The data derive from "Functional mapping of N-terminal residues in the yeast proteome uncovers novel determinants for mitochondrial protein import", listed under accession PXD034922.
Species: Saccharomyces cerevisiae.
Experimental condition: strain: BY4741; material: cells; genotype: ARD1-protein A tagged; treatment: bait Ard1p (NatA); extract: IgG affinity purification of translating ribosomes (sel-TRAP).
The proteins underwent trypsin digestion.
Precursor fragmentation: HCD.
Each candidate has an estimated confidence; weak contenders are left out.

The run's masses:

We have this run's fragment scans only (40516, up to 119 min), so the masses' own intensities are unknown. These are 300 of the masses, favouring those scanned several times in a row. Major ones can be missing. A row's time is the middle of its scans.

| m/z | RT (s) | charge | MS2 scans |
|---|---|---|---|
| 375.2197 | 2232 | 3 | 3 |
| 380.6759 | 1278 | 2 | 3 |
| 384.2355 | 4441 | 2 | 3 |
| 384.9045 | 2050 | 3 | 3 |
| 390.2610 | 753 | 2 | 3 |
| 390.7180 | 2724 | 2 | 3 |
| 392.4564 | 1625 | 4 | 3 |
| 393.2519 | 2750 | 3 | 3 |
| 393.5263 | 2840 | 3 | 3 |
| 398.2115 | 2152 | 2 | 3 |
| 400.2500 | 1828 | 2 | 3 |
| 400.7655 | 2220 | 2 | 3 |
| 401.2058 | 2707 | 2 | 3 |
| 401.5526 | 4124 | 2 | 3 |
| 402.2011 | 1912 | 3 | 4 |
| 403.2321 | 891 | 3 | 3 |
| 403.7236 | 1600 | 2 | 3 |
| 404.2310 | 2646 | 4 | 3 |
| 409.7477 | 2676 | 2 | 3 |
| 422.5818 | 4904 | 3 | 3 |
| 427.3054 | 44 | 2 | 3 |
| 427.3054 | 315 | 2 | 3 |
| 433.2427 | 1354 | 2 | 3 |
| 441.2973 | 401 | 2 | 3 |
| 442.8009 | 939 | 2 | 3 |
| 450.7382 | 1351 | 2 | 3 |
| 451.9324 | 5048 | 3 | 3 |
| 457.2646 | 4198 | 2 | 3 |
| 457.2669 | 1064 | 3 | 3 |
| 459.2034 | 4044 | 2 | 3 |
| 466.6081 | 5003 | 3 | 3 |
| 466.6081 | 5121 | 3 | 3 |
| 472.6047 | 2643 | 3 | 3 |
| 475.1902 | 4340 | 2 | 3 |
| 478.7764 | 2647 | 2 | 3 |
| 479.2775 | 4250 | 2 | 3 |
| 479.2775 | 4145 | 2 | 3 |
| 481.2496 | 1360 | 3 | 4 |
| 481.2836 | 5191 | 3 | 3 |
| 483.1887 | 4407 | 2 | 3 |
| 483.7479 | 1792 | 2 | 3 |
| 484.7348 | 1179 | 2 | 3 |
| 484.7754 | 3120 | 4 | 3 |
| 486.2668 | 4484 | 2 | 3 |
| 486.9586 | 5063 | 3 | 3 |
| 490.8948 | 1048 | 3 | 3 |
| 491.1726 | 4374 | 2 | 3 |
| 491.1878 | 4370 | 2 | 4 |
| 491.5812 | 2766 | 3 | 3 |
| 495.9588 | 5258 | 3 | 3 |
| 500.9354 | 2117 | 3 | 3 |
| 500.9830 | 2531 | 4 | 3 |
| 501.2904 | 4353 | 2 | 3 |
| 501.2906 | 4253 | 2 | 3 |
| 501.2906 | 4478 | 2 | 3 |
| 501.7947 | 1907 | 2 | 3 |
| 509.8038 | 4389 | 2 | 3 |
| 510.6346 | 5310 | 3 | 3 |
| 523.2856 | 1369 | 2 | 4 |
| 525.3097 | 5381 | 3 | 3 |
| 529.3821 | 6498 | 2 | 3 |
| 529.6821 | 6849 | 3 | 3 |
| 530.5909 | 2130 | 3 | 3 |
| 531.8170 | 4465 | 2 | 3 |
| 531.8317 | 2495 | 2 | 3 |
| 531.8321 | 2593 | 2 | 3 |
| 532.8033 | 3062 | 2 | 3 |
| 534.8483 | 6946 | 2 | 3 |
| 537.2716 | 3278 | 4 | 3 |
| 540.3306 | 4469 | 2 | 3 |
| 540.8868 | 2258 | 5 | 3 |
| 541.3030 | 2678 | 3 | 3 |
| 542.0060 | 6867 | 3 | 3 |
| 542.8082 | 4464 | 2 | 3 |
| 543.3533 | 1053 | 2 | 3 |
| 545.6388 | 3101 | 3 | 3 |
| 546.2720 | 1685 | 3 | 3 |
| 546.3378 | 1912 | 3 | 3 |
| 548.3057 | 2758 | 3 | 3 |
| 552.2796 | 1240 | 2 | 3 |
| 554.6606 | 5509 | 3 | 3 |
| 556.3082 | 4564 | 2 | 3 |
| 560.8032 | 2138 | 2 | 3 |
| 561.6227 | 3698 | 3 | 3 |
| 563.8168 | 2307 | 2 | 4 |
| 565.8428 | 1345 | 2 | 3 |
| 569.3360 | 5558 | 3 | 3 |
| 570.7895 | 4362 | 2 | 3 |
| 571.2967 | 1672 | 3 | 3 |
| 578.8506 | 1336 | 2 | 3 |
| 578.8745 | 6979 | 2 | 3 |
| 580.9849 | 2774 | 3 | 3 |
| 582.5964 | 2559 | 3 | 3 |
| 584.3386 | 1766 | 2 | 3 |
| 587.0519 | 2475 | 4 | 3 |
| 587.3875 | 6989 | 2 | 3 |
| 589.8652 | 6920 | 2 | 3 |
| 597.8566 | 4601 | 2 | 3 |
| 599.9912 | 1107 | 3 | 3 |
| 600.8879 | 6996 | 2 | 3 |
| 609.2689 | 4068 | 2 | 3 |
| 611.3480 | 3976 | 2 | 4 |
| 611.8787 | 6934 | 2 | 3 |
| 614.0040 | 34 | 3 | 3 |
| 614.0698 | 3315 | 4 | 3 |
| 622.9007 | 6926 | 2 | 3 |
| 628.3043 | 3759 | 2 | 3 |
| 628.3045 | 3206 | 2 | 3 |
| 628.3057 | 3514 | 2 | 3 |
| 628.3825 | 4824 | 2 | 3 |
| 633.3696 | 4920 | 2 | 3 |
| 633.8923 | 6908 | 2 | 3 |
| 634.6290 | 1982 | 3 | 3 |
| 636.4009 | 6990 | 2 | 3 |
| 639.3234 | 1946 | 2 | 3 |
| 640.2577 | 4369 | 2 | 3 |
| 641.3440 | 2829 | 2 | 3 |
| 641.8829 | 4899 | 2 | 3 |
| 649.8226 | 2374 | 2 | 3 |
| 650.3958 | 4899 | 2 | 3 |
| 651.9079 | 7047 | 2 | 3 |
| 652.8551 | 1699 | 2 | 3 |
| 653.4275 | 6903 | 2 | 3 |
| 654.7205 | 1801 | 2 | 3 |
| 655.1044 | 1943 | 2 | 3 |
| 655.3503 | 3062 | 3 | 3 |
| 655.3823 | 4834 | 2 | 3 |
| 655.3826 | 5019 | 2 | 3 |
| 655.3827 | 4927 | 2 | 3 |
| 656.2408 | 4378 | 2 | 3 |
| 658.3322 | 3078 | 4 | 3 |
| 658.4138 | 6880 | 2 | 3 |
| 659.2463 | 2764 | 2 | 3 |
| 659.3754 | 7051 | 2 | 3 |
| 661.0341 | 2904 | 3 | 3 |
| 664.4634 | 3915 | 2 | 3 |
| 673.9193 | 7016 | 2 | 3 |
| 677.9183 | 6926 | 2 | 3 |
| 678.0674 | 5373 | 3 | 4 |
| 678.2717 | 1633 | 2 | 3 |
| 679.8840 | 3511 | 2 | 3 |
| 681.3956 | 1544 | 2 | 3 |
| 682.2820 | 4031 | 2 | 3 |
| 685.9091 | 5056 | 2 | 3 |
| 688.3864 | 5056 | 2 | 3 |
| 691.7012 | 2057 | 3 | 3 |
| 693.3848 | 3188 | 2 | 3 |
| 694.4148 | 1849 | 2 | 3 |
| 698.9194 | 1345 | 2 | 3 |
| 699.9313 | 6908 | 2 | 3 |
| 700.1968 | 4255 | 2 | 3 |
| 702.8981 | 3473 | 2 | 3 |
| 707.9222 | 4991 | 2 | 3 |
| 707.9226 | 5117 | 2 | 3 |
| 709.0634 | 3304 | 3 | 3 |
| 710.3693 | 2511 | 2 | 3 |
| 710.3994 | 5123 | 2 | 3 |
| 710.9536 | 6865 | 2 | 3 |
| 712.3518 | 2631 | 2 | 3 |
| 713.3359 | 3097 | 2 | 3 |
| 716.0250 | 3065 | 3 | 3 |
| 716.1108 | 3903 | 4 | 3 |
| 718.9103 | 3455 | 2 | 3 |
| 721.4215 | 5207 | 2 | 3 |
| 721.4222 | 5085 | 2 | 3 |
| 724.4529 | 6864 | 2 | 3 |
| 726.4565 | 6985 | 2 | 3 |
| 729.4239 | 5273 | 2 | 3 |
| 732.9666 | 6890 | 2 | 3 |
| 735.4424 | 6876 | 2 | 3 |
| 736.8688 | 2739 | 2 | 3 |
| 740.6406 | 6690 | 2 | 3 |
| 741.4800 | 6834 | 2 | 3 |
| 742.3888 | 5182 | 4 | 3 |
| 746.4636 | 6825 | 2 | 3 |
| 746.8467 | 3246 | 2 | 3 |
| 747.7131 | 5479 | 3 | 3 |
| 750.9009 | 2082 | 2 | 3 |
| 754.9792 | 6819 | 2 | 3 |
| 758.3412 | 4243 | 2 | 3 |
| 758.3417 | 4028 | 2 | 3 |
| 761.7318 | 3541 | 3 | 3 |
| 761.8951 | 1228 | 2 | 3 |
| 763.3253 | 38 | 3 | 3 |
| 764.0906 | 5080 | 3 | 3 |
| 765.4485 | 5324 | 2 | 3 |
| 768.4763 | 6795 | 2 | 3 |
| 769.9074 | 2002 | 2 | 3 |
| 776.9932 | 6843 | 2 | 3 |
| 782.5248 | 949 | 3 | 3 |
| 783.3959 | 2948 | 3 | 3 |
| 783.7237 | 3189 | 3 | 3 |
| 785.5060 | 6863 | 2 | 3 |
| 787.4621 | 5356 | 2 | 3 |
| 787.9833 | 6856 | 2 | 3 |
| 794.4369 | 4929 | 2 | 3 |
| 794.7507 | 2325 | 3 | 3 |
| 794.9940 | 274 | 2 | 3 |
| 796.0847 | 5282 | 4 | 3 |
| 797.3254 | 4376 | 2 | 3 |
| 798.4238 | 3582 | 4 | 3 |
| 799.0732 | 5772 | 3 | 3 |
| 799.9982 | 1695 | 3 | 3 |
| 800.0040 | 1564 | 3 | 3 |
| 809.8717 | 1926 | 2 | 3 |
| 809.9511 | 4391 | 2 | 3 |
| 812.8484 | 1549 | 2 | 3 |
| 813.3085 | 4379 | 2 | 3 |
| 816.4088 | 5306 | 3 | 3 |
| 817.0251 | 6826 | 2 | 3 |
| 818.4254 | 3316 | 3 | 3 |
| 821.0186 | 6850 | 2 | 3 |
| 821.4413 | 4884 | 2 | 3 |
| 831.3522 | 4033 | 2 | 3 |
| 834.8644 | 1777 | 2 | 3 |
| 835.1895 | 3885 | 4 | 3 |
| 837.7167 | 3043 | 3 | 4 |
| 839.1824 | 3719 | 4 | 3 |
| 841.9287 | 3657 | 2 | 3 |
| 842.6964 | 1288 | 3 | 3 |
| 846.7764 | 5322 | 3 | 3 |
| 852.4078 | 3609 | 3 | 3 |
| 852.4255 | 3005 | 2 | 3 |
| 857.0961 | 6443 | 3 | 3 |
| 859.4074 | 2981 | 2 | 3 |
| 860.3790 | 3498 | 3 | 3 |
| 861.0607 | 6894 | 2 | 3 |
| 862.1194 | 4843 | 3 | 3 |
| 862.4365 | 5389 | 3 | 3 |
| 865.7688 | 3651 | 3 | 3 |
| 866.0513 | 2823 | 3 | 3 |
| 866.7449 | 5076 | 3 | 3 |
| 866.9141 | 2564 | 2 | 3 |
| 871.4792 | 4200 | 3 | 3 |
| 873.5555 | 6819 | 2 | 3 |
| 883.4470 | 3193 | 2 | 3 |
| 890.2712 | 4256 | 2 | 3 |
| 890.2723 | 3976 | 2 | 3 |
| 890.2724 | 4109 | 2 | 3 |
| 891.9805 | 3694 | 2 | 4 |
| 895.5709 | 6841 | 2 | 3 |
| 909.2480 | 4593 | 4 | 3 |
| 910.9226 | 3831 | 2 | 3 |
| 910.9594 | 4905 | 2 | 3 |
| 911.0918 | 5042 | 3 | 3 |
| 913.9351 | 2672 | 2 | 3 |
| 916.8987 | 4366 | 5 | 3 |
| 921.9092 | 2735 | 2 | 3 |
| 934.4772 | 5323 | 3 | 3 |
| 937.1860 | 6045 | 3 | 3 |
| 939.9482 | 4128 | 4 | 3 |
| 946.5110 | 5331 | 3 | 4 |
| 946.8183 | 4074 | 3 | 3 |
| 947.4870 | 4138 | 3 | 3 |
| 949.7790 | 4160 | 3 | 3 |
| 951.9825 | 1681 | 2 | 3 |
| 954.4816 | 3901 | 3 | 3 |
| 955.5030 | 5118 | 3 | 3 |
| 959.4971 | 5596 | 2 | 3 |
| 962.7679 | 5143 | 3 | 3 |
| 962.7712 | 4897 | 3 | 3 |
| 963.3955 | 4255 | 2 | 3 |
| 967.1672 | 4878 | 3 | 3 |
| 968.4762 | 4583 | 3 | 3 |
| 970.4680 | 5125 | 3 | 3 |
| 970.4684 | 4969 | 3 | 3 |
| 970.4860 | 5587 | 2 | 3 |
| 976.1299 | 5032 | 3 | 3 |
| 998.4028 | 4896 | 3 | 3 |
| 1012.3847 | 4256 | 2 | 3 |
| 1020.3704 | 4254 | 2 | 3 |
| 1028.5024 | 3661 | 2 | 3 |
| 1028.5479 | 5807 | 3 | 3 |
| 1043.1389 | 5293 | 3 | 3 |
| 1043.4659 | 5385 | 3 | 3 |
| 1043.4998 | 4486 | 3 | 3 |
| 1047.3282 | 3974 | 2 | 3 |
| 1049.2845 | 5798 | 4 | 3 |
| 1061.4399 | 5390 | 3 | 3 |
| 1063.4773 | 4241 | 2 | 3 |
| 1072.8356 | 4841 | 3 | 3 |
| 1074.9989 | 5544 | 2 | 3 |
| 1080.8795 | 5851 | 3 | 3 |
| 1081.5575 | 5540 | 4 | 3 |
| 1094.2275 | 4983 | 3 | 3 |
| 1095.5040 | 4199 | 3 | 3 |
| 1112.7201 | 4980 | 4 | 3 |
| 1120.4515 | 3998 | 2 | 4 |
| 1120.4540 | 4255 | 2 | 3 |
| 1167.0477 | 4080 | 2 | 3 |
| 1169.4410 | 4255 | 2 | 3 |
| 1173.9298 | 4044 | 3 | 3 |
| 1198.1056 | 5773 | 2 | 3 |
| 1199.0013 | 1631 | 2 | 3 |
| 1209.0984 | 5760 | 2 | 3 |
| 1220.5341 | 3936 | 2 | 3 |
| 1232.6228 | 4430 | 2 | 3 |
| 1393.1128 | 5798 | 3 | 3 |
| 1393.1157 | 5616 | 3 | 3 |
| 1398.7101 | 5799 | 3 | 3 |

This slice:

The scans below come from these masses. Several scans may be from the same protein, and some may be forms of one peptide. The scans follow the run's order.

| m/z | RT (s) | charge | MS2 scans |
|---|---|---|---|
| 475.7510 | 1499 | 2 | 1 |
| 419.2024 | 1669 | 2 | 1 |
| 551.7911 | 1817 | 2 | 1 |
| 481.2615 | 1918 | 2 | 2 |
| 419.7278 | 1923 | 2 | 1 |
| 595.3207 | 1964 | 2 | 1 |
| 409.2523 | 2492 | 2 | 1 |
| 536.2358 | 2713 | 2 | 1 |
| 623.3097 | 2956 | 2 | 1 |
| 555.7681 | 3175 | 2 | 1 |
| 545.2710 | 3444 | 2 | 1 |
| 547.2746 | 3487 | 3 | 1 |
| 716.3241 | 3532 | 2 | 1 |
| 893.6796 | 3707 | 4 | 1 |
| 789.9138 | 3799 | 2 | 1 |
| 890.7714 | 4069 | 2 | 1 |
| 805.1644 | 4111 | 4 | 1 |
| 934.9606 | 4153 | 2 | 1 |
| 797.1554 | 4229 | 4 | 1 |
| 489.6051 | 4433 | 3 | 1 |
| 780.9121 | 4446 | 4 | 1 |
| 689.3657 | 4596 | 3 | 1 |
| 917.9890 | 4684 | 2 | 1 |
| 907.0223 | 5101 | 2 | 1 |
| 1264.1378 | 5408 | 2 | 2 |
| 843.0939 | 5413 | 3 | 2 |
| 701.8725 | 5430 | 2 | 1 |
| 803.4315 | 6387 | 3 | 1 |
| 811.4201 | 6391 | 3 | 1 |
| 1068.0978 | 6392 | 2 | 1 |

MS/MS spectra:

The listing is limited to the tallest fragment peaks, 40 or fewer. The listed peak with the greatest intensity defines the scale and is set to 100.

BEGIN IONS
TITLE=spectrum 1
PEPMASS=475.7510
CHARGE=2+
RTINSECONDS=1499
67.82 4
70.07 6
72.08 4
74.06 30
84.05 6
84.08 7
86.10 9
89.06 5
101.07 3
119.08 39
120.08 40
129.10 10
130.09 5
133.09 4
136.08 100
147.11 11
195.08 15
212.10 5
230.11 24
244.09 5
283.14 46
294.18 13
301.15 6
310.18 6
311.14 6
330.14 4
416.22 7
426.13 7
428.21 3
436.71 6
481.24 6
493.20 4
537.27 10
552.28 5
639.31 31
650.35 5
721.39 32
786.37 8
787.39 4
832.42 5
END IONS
Candidate peptides:
1. TQALNEFK: 99%
Protein: ATP-dependent RNA helicase DBP3 (DBP3, P20447)
Peak identities: 74.06 a1; 84.05 Imm-E-18; 84.08 Imm-K-17; 86.10 Imm-L/I; 101.07 Imm-Q; 120.08 Imm-F; 129.10 y1-18; 130.09 y1-17; 147.11 y1; 212.10 b2-18; 230.11 b2; 244.09 int(NE); 294.18 y2; 301.15 b3; 416.22 y7-18^2+; 537.27 y4; 639.31 b6-18; 650.35 y5; 721.39 y6; 786.37 b7-18; 832.42 y7-17

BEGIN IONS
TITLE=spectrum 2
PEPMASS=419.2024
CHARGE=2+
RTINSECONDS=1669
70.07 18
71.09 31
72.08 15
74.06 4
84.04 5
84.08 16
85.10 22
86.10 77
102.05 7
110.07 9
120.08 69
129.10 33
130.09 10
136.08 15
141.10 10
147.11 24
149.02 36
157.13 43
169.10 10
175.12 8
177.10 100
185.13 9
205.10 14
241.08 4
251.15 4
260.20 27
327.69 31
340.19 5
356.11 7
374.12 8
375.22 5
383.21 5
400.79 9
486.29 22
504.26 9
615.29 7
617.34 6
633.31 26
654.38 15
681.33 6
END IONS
Candidate peptides:
1. GFEEDIK: 99%
Protein: ATP-dependent RNA helicase DBP3 (DBP3, P20447)
Peak identities: 84.04 Imm-E-18; 84.08 Imm-K-17; 86.10 Imm-L/I; 102.05 Imm-E; 120.08 Imm-F; 129.10 y1-18; 130.09 y1-17; 147.11 y1; 177.10 a2; 205.10 b2; 260.20 y2; 356.11 int(EED-18); 374.12 int(EED); 375.22 y3; 504.26 y4; 615.29 y5-18; 633.31 y5

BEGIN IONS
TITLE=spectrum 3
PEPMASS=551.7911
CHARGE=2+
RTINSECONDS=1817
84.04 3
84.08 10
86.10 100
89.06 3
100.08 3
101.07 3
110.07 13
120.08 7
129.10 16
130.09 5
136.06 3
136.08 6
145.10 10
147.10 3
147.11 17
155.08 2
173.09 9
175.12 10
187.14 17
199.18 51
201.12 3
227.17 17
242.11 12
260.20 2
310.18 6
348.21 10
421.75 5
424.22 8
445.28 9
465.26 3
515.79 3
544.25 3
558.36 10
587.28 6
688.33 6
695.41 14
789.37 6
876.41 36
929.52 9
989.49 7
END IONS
Candidate peptides:
1. ILSTTYNYK: 99%
Protein: U3 small nucleolar RNA-associated protein 18 (UTP18, P40362)
Peak identities: 84.08 Imm-K-17; 86.10 Imm-L/I; 129.10 y1-18; 130.09 y1-17; 136.08 Imm-Y; 147.11 y1; 199.18 a2; 201.12 int(LS); 227.17 b2; 310.18 y2; 424.22 y3; 587.28 y4; 688.33 y5; 789.37 y6; 876.41 y7; 989.49 y8

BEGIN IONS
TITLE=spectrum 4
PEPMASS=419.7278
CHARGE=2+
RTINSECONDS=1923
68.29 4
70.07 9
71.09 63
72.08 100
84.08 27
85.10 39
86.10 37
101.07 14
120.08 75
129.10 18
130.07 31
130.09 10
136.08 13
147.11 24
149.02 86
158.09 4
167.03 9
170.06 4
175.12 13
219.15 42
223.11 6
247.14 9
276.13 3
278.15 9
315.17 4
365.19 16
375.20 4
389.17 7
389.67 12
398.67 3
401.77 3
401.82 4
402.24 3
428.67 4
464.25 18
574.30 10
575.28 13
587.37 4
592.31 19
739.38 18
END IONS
Candidate peptides:
1. VFQVSMK: 99%
Protein: Large ribosomal subunit protein uL23 (RPL25, P04456)
Peak identities: 72.08 Imm-V; 84.08 Imm-K-17; 101.07 Imm-Q; 120.08 Imm-F; 129.10 y1-18; 130.09 y1-17; 147.11 y1; 219.15 a2; 247.14 b2; 276.13 int(FQ); 278.15 y2; 315.17 int(QVS); 365.19 y3; 375.20 b3; 464.25 y4; 574.30 y5-18; 575.28 y5-17; 592.31 y5; 739.38 y6

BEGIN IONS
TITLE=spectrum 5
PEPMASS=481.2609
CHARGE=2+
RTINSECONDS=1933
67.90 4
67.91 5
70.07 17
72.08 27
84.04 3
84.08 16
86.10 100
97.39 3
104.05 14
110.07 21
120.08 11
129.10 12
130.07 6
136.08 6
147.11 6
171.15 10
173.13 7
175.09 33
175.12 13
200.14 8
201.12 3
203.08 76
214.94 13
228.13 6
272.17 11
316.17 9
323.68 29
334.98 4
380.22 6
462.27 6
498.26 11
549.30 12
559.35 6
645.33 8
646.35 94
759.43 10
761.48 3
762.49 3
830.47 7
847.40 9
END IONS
Candidate peptides:
1. MALPSTSVR: 99%
Protein: U3 small nucleolar RNA-associated protein 21 (UTP21, Q06078)
Peak identities: 70.07 Imm-P; 72.08 Imm-V; 86.10 Imm-L/I; 104.05 Imm-M; 175.09 a2; 175.12 y1; 203.08 b2; 316.17 b3; 323.68 y6^2+; 380.22 y7^2+; 462.27 y4; 549.30 y5; 646.35 y6; 759.43 y7; 830.47 y8

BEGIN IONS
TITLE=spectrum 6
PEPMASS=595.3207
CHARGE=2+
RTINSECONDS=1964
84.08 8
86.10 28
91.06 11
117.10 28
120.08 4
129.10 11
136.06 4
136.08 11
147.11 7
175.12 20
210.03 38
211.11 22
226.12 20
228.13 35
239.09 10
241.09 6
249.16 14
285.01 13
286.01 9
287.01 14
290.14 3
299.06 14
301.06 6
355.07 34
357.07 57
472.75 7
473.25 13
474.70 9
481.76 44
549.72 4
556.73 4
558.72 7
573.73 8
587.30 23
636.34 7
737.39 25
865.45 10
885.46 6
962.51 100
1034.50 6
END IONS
Candidate peptides:
1. VQPQTSNIFR: 99%
Protein: Vacuolar protein sorting-associated protein 16 (VPS16, Q03308)
Peak identities: 86.10 Imm-L/I; 120.08 Imm-F; 175.12 y1; 211.11 b2-17; 226.12 int(QP); 228.13 b2; 472.75 y8-18^2+; 473.25 y8-17^2+; 481.76 y8^2+; 636.34 y5; 737.39 y6; 865.45 y7; 962.51 y8

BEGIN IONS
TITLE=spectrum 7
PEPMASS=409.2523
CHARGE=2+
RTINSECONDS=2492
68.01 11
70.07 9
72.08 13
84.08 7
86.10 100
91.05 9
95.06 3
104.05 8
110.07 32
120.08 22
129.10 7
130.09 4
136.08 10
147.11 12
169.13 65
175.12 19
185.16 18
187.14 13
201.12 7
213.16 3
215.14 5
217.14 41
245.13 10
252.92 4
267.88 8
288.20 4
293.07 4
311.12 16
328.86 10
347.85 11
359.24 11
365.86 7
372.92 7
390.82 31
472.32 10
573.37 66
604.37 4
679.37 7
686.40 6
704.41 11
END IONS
Candidate peptides:
1. LMTIAIR: 99%
Protein: Replication factor C subunit 1 (RFC1, P38630)
Peak identities: 86.10 Imm-L/I; 104.05 Imm-M; 175.12 y1; 187.14 int(TI-28); 215.14 int(TI); 217.14 a2; 245.13 b2; 288.20 y2; 359.24 y3; 472.32 y4; 573.37 y5; 686.40 y6-18; 704.41 y6

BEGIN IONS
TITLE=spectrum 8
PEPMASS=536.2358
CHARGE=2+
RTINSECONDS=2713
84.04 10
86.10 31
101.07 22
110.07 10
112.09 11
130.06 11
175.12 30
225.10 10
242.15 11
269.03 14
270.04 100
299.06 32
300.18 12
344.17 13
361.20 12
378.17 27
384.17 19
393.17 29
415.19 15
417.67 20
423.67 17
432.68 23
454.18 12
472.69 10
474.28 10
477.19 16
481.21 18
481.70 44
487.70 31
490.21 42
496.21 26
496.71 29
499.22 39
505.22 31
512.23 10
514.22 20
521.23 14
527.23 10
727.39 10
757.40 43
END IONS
Candidate peptides: none found

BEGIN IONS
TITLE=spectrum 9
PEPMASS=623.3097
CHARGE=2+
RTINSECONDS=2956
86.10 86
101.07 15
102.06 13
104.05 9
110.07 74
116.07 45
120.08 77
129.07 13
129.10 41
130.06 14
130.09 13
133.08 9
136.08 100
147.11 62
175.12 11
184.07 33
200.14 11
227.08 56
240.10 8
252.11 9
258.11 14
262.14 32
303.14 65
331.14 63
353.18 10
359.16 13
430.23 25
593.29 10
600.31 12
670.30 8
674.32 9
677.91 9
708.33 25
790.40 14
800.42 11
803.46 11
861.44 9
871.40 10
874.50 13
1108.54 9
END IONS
Candidate peptides:
1. HNDLLDYIDK: 99%
Protein: Inhibitory regulator protein BUD2/CLA2 (BUD2, P33314)
Peak identities: 86.10 Imm-L/I; 110.07 Imm-H; 129.10 y1-18; 130.09 y1-17; 136.08 Imm-Y; 147.11 y1; 252.11 b2; 262.14 y2; 593.29 b5; 708.33 b6; 871.40 b7; 1108.54 y9

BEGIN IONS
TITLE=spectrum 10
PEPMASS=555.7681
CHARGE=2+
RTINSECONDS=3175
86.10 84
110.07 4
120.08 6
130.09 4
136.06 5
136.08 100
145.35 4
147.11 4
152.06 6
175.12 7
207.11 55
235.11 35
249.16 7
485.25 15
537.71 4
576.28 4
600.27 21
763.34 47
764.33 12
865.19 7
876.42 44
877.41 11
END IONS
Candidate peptides:
1. AYLYDFYR: 99%
Protein: Vacuolar protein sorting-associated protein 16 (VPS16, Q03308)
Peak identities: 86.10 Imm-L/I; 120.08 Imm-F; 136.08 Imm-Y; 175.12 y1; 207.11 a2; 235.11 b2; 485.25 y3; 600.27 y4; 763.34 y5; 876.42 y6

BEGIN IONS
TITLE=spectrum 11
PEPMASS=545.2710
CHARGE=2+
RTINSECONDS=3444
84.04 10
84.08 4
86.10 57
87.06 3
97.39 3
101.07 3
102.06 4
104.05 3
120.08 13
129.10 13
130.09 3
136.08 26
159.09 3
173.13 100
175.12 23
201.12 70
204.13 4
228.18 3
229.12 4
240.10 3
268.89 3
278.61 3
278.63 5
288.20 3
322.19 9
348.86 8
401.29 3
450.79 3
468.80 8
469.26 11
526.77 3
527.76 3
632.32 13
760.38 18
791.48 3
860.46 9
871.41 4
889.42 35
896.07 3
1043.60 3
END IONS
Candidate peptides:
1. SIEQYFFR: 99%
Protein: Inhibitory regulator protein BUD2/CLA2 (BUD2, P33314)
Peak identities: 84.04 Imm-E-18; 86.10 Imm-L/I; 101.07 Imm-Q; 102.06 Imm-E; 120.08 Imm-F; 136.08 Imm-Y; 173.13 a2; 175.12 y1; 201.12 b2; 322.19 y2; 469.26 y3; 632.32 y4; 760.38 y5; 871.41 y6-18; 889.42 y6

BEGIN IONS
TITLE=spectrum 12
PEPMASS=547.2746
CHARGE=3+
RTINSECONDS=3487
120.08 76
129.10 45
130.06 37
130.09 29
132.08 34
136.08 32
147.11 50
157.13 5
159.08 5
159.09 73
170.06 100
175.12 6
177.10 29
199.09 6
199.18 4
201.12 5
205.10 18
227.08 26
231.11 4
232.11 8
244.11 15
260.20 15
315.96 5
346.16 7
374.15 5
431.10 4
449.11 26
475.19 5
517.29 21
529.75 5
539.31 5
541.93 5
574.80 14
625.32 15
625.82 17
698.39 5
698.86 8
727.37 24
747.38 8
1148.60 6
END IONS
Candidate peptides: no confident match

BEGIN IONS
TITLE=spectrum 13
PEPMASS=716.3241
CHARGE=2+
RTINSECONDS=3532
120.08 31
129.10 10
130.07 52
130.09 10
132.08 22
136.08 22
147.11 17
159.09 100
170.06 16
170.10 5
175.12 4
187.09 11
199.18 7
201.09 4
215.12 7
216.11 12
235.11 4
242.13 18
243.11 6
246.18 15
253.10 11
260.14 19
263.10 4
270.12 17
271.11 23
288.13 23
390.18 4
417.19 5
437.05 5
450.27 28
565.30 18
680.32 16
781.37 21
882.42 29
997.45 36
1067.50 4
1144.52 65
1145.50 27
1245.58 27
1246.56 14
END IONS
Candidate peptides:
1. WTFDTTDDGFVK: 99%
Protein: U3 small nucleolar RNA-associated protein 21 (UTP21, Q06078)
Peak identities: 120.08 Imm-F; 129.10 y1-18; 130.09 y1-17; 147.11 y1; 159.09 Imm-W; 235.11 int(FD-28); 246.18 y2; 260.14 a2; 263.10 int(FD); 270.12 b2-18; 288.13 b2; 417.19 b3-18; 450.27 y4; 565.30 y5; 680.32 y6; 781.37 y7; 882.42 y8; 997.45 y9; 1144.52 y10

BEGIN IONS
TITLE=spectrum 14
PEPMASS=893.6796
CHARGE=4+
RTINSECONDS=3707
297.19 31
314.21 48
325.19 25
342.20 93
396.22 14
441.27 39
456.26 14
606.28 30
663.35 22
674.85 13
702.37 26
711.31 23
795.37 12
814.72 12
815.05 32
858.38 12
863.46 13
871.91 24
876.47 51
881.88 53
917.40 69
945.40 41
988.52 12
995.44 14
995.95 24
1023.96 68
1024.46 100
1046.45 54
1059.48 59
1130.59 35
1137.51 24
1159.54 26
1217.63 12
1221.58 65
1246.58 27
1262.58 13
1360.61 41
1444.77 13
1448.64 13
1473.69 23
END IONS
Candidate peptides:
1. DLLVNFSAGAAAPAGVAGGVAGGEAGEAEAEKEEEEAK: 90%
Protein: Large ribosomal subunit protein P1A (RPP1A, P05318)
Peak identities: 314.21 a3; 325.19 int(PAGV); 342.20 b3; 396.22 int(PAGVA); 441.27 b4; 702.37 b6; 814.72 y26^3+; 815.05 y26^3+ isotope; 881.88 y17^2+; 917.40 y18^2+; 988.52 b10; 995.44 y20^2+; 1023.96 y21^2+; 1024.46 y21^2+ isotope; 1059.48 y22^2+; 1130.59 b12; 1137.51 y24^2+; 1221.58 y26^2+; 1262.58 y11; 1448.64 y13

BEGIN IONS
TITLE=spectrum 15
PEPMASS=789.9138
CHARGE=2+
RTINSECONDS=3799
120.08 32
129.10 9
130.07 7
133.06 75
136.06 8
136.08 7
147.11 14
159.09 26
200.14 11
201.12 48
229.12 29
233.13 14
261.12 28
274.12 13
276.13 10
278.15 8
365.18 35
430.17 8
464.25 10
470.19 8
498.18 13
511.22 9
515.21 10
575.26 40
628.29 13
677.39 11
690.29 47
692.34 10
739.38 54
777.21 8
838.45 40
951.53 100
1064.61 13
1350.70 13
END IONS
Compared with scan 4, the neutral mass is about 740.37 Da heavier. Recurring here: scan 4's y1, y2, y3, y4 and y6.
Candidate peptides:
1. VEDGNILVFQVSMK: 99%
Protein: Large ribosomal subunit protein uL23 (RPL25, P04456)
Peak identities: 120.08 Imm-F; 129.10 y1-18; 147.11 y1; 201.12 a2; 229.12 b2; 276.13 int(FQ); 278.15 y2; 365.18 y3; 464.25 y4; 498.18 b5-17; 515.21 b5; 628.29 b6; 739.38 y6; 838.45 y7; 951.53 y8; 1064.61 y9; 1350.70 y12

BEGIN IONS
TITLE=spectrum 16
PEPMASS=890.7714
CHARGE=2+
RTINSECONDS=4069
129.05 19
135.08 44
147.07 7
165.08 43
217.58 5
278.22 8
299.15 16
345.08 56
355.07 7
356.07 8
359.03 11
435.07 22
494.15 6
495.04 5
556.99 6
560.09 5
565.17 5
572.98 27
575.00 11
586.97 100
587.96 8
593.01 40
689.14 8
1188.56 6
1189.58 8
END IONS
Candidate peptides: no reliable match

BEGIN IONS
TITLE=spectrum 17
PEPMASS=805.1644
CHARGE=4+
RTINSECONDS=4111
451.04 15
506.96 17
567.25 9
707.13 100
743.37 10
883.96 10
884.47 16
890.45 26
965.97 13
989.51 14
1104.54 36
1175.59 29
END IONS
Candidate peptides:
1. ILKDEGSKDVDVGEPIAYIADVDDDLATIK: 60%
2. other: 40%
Protein: Pyruvate dehydrogenase complex protein X component, mitochondrial (PDX1, P16451), if the peptide is right
Peak identities: 743.37 b14^2+; 883.96 b17^2+; 884.47 b17^2+ isotope; 890.45 y8; 989.51 y9; 1104.54 y10; 1175.59 y11

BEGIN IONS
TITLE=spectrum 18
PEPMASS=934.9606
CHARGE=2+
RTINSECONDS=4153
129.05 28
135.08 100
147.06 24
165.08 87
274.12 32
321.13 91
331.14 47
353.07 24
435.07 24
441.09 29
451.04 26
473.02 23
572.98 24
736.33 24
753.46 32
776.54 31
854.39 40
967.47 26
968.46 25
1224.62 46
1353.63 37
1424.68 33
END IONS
Candidate peptides:
1. SWGLAEGSLLTNFESEK selected as M+1: 90%
Protein: Pre-mRNA-splicing factor PRP46 (PRP46, Q12417)
Peak identities: 274.12 b2; 331.14 b3; 854.39 y7; 967.47 y8; 1224.62 y11; 1353.63 y12; 1424.68 y13

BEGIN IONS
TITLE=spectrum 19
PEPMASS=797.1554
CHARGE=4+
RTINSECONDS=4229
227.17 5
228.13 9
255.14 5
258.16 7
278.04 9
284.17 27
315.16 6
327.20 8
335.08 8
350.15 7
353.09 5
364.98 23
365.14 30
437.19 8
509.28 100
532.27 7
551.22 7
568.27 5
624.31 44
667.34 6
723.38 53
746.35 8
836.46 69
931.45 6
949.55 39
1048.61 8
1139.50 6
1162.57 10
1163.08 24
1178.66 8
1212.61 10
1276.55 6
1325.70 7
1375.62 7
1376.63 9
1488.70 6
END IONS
Candidate peptides:
1. VLNSYWVNQDSTYKYFEVILVDPQHK: 90%
Protein: Large ribosomal subunit protein eL15A (RPL15A, P05748) (or a close relative)
Peak identities: 227.17 int(IL); 228.13 int(LN); 255.14 y4^2+; 284.17 y2; 315.16 int(LNS); 327.20 b3; 350.15 int(YW); 365.14 int(NSY); 509.28 y4; 551.22 int(NSYW); 624.31 y5; 723.38 y6; 746.35 b6-17; 836.46 y7; 931.45 b15^2+; 949.55 y8; 1048.61 y9; 1162.57 y19^2+

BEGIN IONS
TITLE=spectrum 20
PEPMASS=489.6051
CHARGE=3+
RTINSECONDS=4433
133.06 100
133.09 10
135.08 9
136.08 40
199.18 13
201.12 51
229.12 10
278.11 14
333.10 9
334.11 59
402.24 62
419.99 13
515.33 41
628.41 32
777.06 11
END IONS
Candidate peptides:
1. DIYNYGLIILNR: 90%
Protein: mRNA-decapping enzyme subunit 1 (DCP1, Q12517)
Peak identities: 136.08 Imm-Y; 201.12 a2; 229.12 b2; 278.11 int(YN); 402.24 y3; 515.33 y4; 628.41 y5

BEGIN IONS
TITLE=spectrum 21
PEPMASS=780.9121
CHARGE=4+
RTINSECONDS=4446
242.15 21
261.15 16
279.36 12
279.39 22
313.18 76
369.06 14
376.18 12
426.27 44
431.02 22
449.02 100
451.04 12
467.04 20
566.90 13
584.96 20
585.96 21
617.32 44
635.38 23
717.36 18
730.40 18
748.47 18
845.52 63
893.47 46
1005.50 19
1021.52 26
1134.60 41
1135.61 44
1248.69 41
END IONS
Candidate peptides: no peptide assigned

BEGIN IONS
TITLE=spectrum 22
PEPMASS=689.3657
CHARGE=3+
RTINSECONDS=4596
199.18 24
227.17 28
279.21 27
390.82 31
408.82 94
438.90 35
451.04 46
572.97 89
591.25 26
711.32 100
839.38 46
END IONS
Candidate peptides:
1. LISMGLSAVEIIQGYNMAR: 60%
2. other: 40%
Protein: T-complex protein 1 subunit theta (CCT8, P47079), if the peptide is right
Peak identities: 199.18 a2; 227.17 b2; 711.32 y6; 839.38 y7

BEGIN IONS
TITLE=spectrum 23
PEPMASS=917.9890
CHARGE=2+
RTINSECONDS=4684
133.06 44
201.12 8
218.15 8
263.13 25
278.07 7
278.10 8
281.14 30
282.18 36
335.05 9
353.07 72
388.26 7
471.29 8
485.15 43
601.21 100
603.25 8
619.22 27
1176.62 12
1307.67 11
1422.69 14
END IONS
Candidate peptides:
1. LSVIDMTDTLQMVAVAK: 90%
Protein: Vacuolar protein sorting-associated protein 16 (VPS16, Q03308)
Peak identities: 201.12 b2; 218.15 y2; 282.18 b3-18; 388.26 y4; 1176.62 y11; 1307.67 y12; 1422.69 y13

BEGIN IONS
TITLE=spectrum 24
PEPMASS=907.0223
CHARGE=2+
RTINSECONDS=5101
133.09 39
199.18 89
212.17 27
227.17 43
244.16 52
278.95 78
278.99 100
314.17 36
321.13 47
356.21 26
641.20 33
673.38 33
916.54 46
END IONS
Candidate peptides:
1. IIEALEDLPLSYLVPK: 90%
Protein: Sister chromatid cohesion protein 2 (SCC2, Q04002)
Peak identities: 199.18 a2; 227.17 b2; 244.16 y2; 314.17 int(IEA); 356.21 b3; 916.54 y8

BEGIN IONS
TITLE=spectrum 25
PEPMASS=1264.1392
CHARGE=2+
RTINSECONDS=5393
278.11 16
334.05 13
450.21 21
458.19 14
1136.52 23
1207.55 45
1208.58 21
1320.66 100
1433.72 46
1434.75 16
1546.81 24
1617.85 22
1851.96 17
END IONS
Candidate peptides:
1. STESALSYAALILADSEIEISSEK: 90%
Protein: Large ribosomal subunit protein P1A (RPP1A, P05318)
Peak identities: 450.21 y4; 458.19 b5-18; 1136.52 y10; 1207.55 y11; 1320.66 y12; 1433.72 y13; 1546.81 y14; 1617.85 y15; 1851.96 y17

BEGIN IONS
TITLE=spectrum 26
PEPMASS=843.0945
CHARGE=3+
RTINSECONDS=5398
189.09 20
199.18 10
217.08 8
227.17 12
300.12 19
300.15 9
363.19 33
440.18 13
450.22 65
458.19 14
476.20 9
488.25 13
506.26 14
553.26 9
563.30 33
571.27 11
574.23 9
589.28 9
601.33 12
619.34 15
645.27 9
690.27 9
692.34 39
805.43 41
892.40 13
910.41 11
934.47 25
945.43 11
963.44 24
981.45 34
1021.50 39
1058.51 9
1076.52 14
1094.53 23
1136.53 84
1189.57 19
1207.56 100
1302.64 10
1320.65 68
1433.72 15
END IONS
Same neutral mass as scan 25, at another charge and at about the same time. Shared peaks include that scan's y4, y10, y11, y12 and y13.
Candidate peptides:
1. STESALSYAALILADSEIEISSEK: 99%
Protein: Large ribosomal subunit protein P1A (RPP1A, P05318)
Peak identities: 189.09 b2; 199.18 int(LI-28); 217.08 int(ES); 227.17 int(LI); 300.12 b3-18; 300.15 int(LAD); 363.19 y3; 450.22 y4; 458.19 b5-18; 476.20 b5; 563.30 y5; 571.27 b6-18; 589.28 b6; 692.34 y6; 805.43 y7; 892.40 b9-18; 910.41 b9; 934.47 y8; 963.44 b10-18; 981.45 b10; 1021.50 y9; 1076.52 b11-18; 1094.53 b11; 1136.53 y10; 1207.56 y11; 1302.64 y12-18; 1320.65 y12; 1433.72 y13

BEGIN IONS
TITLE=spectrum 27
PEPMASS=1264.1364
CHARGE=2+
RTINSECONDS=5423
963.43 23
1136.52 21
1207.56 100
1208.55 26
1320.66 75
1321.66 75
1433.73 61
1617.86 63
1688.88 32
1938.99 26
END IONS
Same neutral mass as scan 26, in a different charge state and at about the same time. Shared peaks include that scan's y10, y11, y12 and y13.
Candidate peptides:
1. STESALSYAALILADSEIEISSEK: 90%
Protein: Large ribosomal subunit protein P1A (RPP1A, P05318)
Peak identities: 963.43 b10-18; 1136.52 y10; 1207.56 y11; 1320.66 y12; 1321.66 y12 isotope; 1433.73 y13; 1617.86 y15; 1688.88 y16; 1938.99 y18

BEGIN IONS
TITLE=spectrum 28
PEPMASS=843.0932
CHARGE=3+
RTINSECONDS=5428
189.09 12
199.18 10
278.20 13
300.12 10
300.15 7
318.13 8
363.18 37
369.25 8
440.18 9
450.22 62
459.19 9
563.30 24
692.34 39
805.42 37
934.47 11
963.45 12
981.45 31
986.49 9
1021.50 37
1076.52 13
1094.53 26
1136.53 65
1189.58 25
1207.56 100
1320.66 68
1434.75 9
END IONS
Same neutral mass as scan 27, in a different charge state and at about the same time. Shared peaks include that scan's y10, y11 and y12.
Candidate peptides:
1. STESALSYAALILADSEIEISSEK: 99%
Protein: Large ribosomal subunit protein P1A (RPP1A, P05318)
Peak identities: 189.09 b2; 300.12 b3-18; 300.15 int(LAD); 318.13 b3; 363.18 y3; 369.25 int(AALI); 450.22 y4; 563.30 y5; 692.34 y6; 805.42 y7; 934.47 y8; 963.45 b10-18; 981.45 b10; 1021.50 y9; 1076.52 b11-18; 1094.53 b11; 1136.53 y10; 1207.56 y11; 1320.66 y12

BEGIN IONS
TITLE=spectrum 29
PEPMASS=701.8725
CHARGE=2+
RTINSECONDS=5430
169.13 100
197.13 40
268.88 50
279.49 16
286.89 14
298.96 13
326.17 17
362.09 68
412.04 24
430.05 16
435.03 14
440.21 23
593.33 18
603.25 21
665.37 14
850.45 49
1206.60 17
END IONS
Candidate peptides:
1. PVENIWADIFAK: 90%
Protein: Large ribosomal subunit protein P1A (RPP1A, P05318)
Peak identities: 169.13 a2; 197.13 b2; 326.17 b3; 440.21 b4; 593.33 y5; 850.45 y7

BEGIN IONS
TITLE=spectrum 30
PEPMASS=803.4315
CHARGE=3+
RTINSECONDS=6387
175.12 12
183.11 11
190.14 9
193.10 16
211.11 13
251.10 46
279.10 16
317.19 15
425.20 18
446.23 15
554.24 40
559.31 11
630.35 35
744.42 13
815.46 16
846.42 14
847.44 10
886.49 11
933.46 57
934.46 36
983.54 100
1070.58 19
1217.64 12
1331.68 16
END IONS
Candidate peptides:
1. DYSSLLATLINFSPAAVDLEIR: 90%
Protein: U3 small nucleolar RNA-associated protein 21 (UTP21, Q06078)
Peak identities: 175.12 y1; 251.10 a2; 279.10 b2; 744.42 y6; 815.46 y7; 886.49 y8; 983.54 y9; 1070.58 y10; 1217.64 y11; 1331.68 y12

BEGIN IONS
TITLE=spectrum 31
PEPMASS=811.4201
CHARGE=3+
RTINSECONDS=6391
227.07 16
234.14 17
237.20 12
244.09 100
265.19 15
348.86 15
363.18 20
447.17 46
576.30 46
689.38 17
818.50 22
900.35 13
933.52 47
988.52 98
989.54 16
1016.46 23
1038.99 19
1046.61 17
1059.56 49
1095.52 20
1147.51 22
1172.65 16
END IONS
Candidate peptides:
1. IDMGDGTNLVMILAGELLNVSEK: 90%
Protein: T-complex protein 1 subunit theta (CCT8, P47079)
Peak identities: 363.18 y3; 576.30 y5; 689.38 y6; 988.52 y9; 1016.46 b10; 1059.56 y10; 1147.51 b11; 1172.65 y11

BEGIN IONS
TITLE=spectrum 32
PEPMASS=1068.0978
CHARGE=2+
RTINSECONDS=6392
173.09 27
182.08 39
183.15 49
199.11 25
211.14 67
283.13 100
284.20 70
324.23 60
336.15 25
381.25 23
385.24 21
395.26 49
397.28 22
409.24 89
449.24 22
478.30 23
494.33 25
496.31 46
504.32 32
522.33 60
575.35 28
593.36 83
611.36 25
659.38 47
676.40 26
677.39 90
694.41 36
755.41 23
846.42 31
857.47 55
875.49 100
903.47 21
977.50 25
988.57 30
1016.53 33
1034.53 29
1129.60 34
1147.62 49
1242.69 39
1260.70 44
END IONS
Candidate peptides:
1. GLILTMGSFGGLIPTPLLATY: 90%
Protein: Very-long-chain 3-oxoacyl-CoA reductase (IFA38, P38286) (or a close relative)
Peak identities: 173.09 int(AT); 182.08 y1; 183.15 int(IP-28); 199.11 int(PT); 211.14 int(IP); 283.13 y2; 284.20 b3; 324.23 int(LIP); 336.15 y3-18; 381.25 int(GLIP); 395.26 int(PLLA); 397.28 b4; 409.24 int(IPTP); 449.24 y4-18; 496.31 int(PLLAT); 522.33 int(PTPLL); 593.36 int(PTPLLA); 611.36 b6-18; 659.38 y6-18; 677.39 y6; 755.41 b8-18; 857.47 y8-18; 875.49 y8; 988.57 y9; 1016.53 b11-18; 1034.53 b11; 1129.60 b12-18; 1147.62 b12; 1242.69 b13-18; 1260.70 b13

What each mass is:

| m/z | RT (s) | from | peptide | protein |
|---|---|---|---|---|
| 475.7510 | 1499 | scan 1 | TQALNEFK | DBP3 |
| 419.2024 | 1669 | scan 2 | GFEEDIK | DBP3 |
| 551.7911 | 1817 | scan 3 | ILSTTYNYK | UTP18 |
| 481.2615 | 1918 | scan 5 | MALPSTSVR | UTP21 |
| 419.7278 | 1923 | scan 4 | VFQVSMK | RPL25 |
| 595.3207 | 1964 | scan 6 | VQPQTSNIFR | VPS16 |
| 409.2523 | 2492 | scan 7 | LMTIAIR | RFC1 |
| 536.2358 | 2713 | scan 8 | not assigned | - |
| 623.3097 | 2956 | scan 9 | HNDLLDYIDK | BUD2 |
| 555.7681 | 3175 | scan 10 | AYLYDFYR | VPS16 |
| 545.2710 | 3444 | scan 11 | SIEQYFFR | BUD2 |
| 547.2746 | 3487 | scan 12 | not assigned | - |
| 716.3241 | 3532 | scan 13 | WTFDTTDDGFVK | UTP21 |
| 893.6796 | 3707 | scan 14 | DLLVNFSAGAAAPAGVAGGVAGGEAGEAEAEKEEEEAK | RPP1A |
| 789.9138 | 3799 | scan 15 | VEDGNILVFQVSMK | RPL25 |
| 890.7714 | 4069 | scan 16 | not assigned | - |
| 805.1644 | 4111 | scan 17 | ILKDEGSKDVDVGEPIAYIADVDDDLATIK (uncertain) | PDX1, if the peptide is right |
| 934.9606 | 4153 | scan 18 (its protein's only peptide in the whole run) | SWGLAEGSLLTNFESEK selected as M+1 | PRP46 (rests on one peptide) |
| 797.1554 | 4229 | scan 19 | VLNSYWVNQDSTYKYFEVILVDPQHK | RPL15A (or a close relative) |
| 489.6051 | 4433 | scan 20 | DIYNYGLIILNR | DCP1 |
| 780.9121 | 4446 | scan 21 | not assigned | - |
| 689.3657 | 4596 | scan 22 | LISMGLSAVEIIQGYNMAR (uncertain) | CCT8, if the peptide is right |
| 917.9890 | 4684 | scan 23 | LSVIDMTDTLQMVAVAK | VPS16 |
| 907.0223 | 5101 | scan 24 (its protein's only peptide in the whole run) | IIEALEDLPLSYLVPK | SCC2 (rests on one peptide) |
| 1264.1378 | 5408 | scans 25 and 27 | STESALSYAALILADSEIEISSEK | RPP1A |
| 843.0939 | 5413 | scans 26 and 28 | STESALSYAALILADSEIEISSEK | RPP1A |
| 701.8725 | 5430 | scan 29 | PVENIWADIFAK | RPP1A |
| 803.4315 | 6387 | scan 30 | DYSSLLATLINFSPAAVDLEIR | UTP21 |
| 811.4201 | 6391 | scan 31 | IDMGDGTNLVMILAGELLNVSEK | CCT8 |
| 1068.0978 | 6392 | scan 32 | GLILTMGSFGGLIPTPLLATY | IFA38 (or a close relative) |

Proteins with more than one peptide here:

- Scans 1 and 2: 2 peptides of ATP-dependent RNA helicase DBP3 (DBP3, P20447). These scans cover residues 271-277 and 399-406 of its 523 residues.
- Scans 4 and 15: 2 peptides of Large ribosomal subunit protein uL23 (RPL25, P04456). These scans cover residues 76-89 of its 142 residues.
- Scans 5, 13 and 30: 3 peptides of U3 small nucleolar RNA-associated protein 21 (UTP21, Q06078). These scans cover residues 453-464, 676-684 and 829-850 of its 939 residues.
- Scans 6, 10 and 23: 3 peptides of Vacuolar protein sorting-associated protein 16 (VPS16, Q03308). These scans cover residues 293-302, 469-485 and 574-581 of its 798 residues.
- Scans 9 and 11: 2 peptides of Inhibitory regulator protein BUD2/CLA2 (BUD2, P33314). These scans cover residues 569-576 and 743-752 of its 1104 residues.
- Scans 14, 25, 26, 27, 28 and 29: 3 peptides of Large ribosomal subunit protein P1A (RPP1A, P05318). These scans cover residues 2-25, 36-47 and 56-93 of its 106 residues.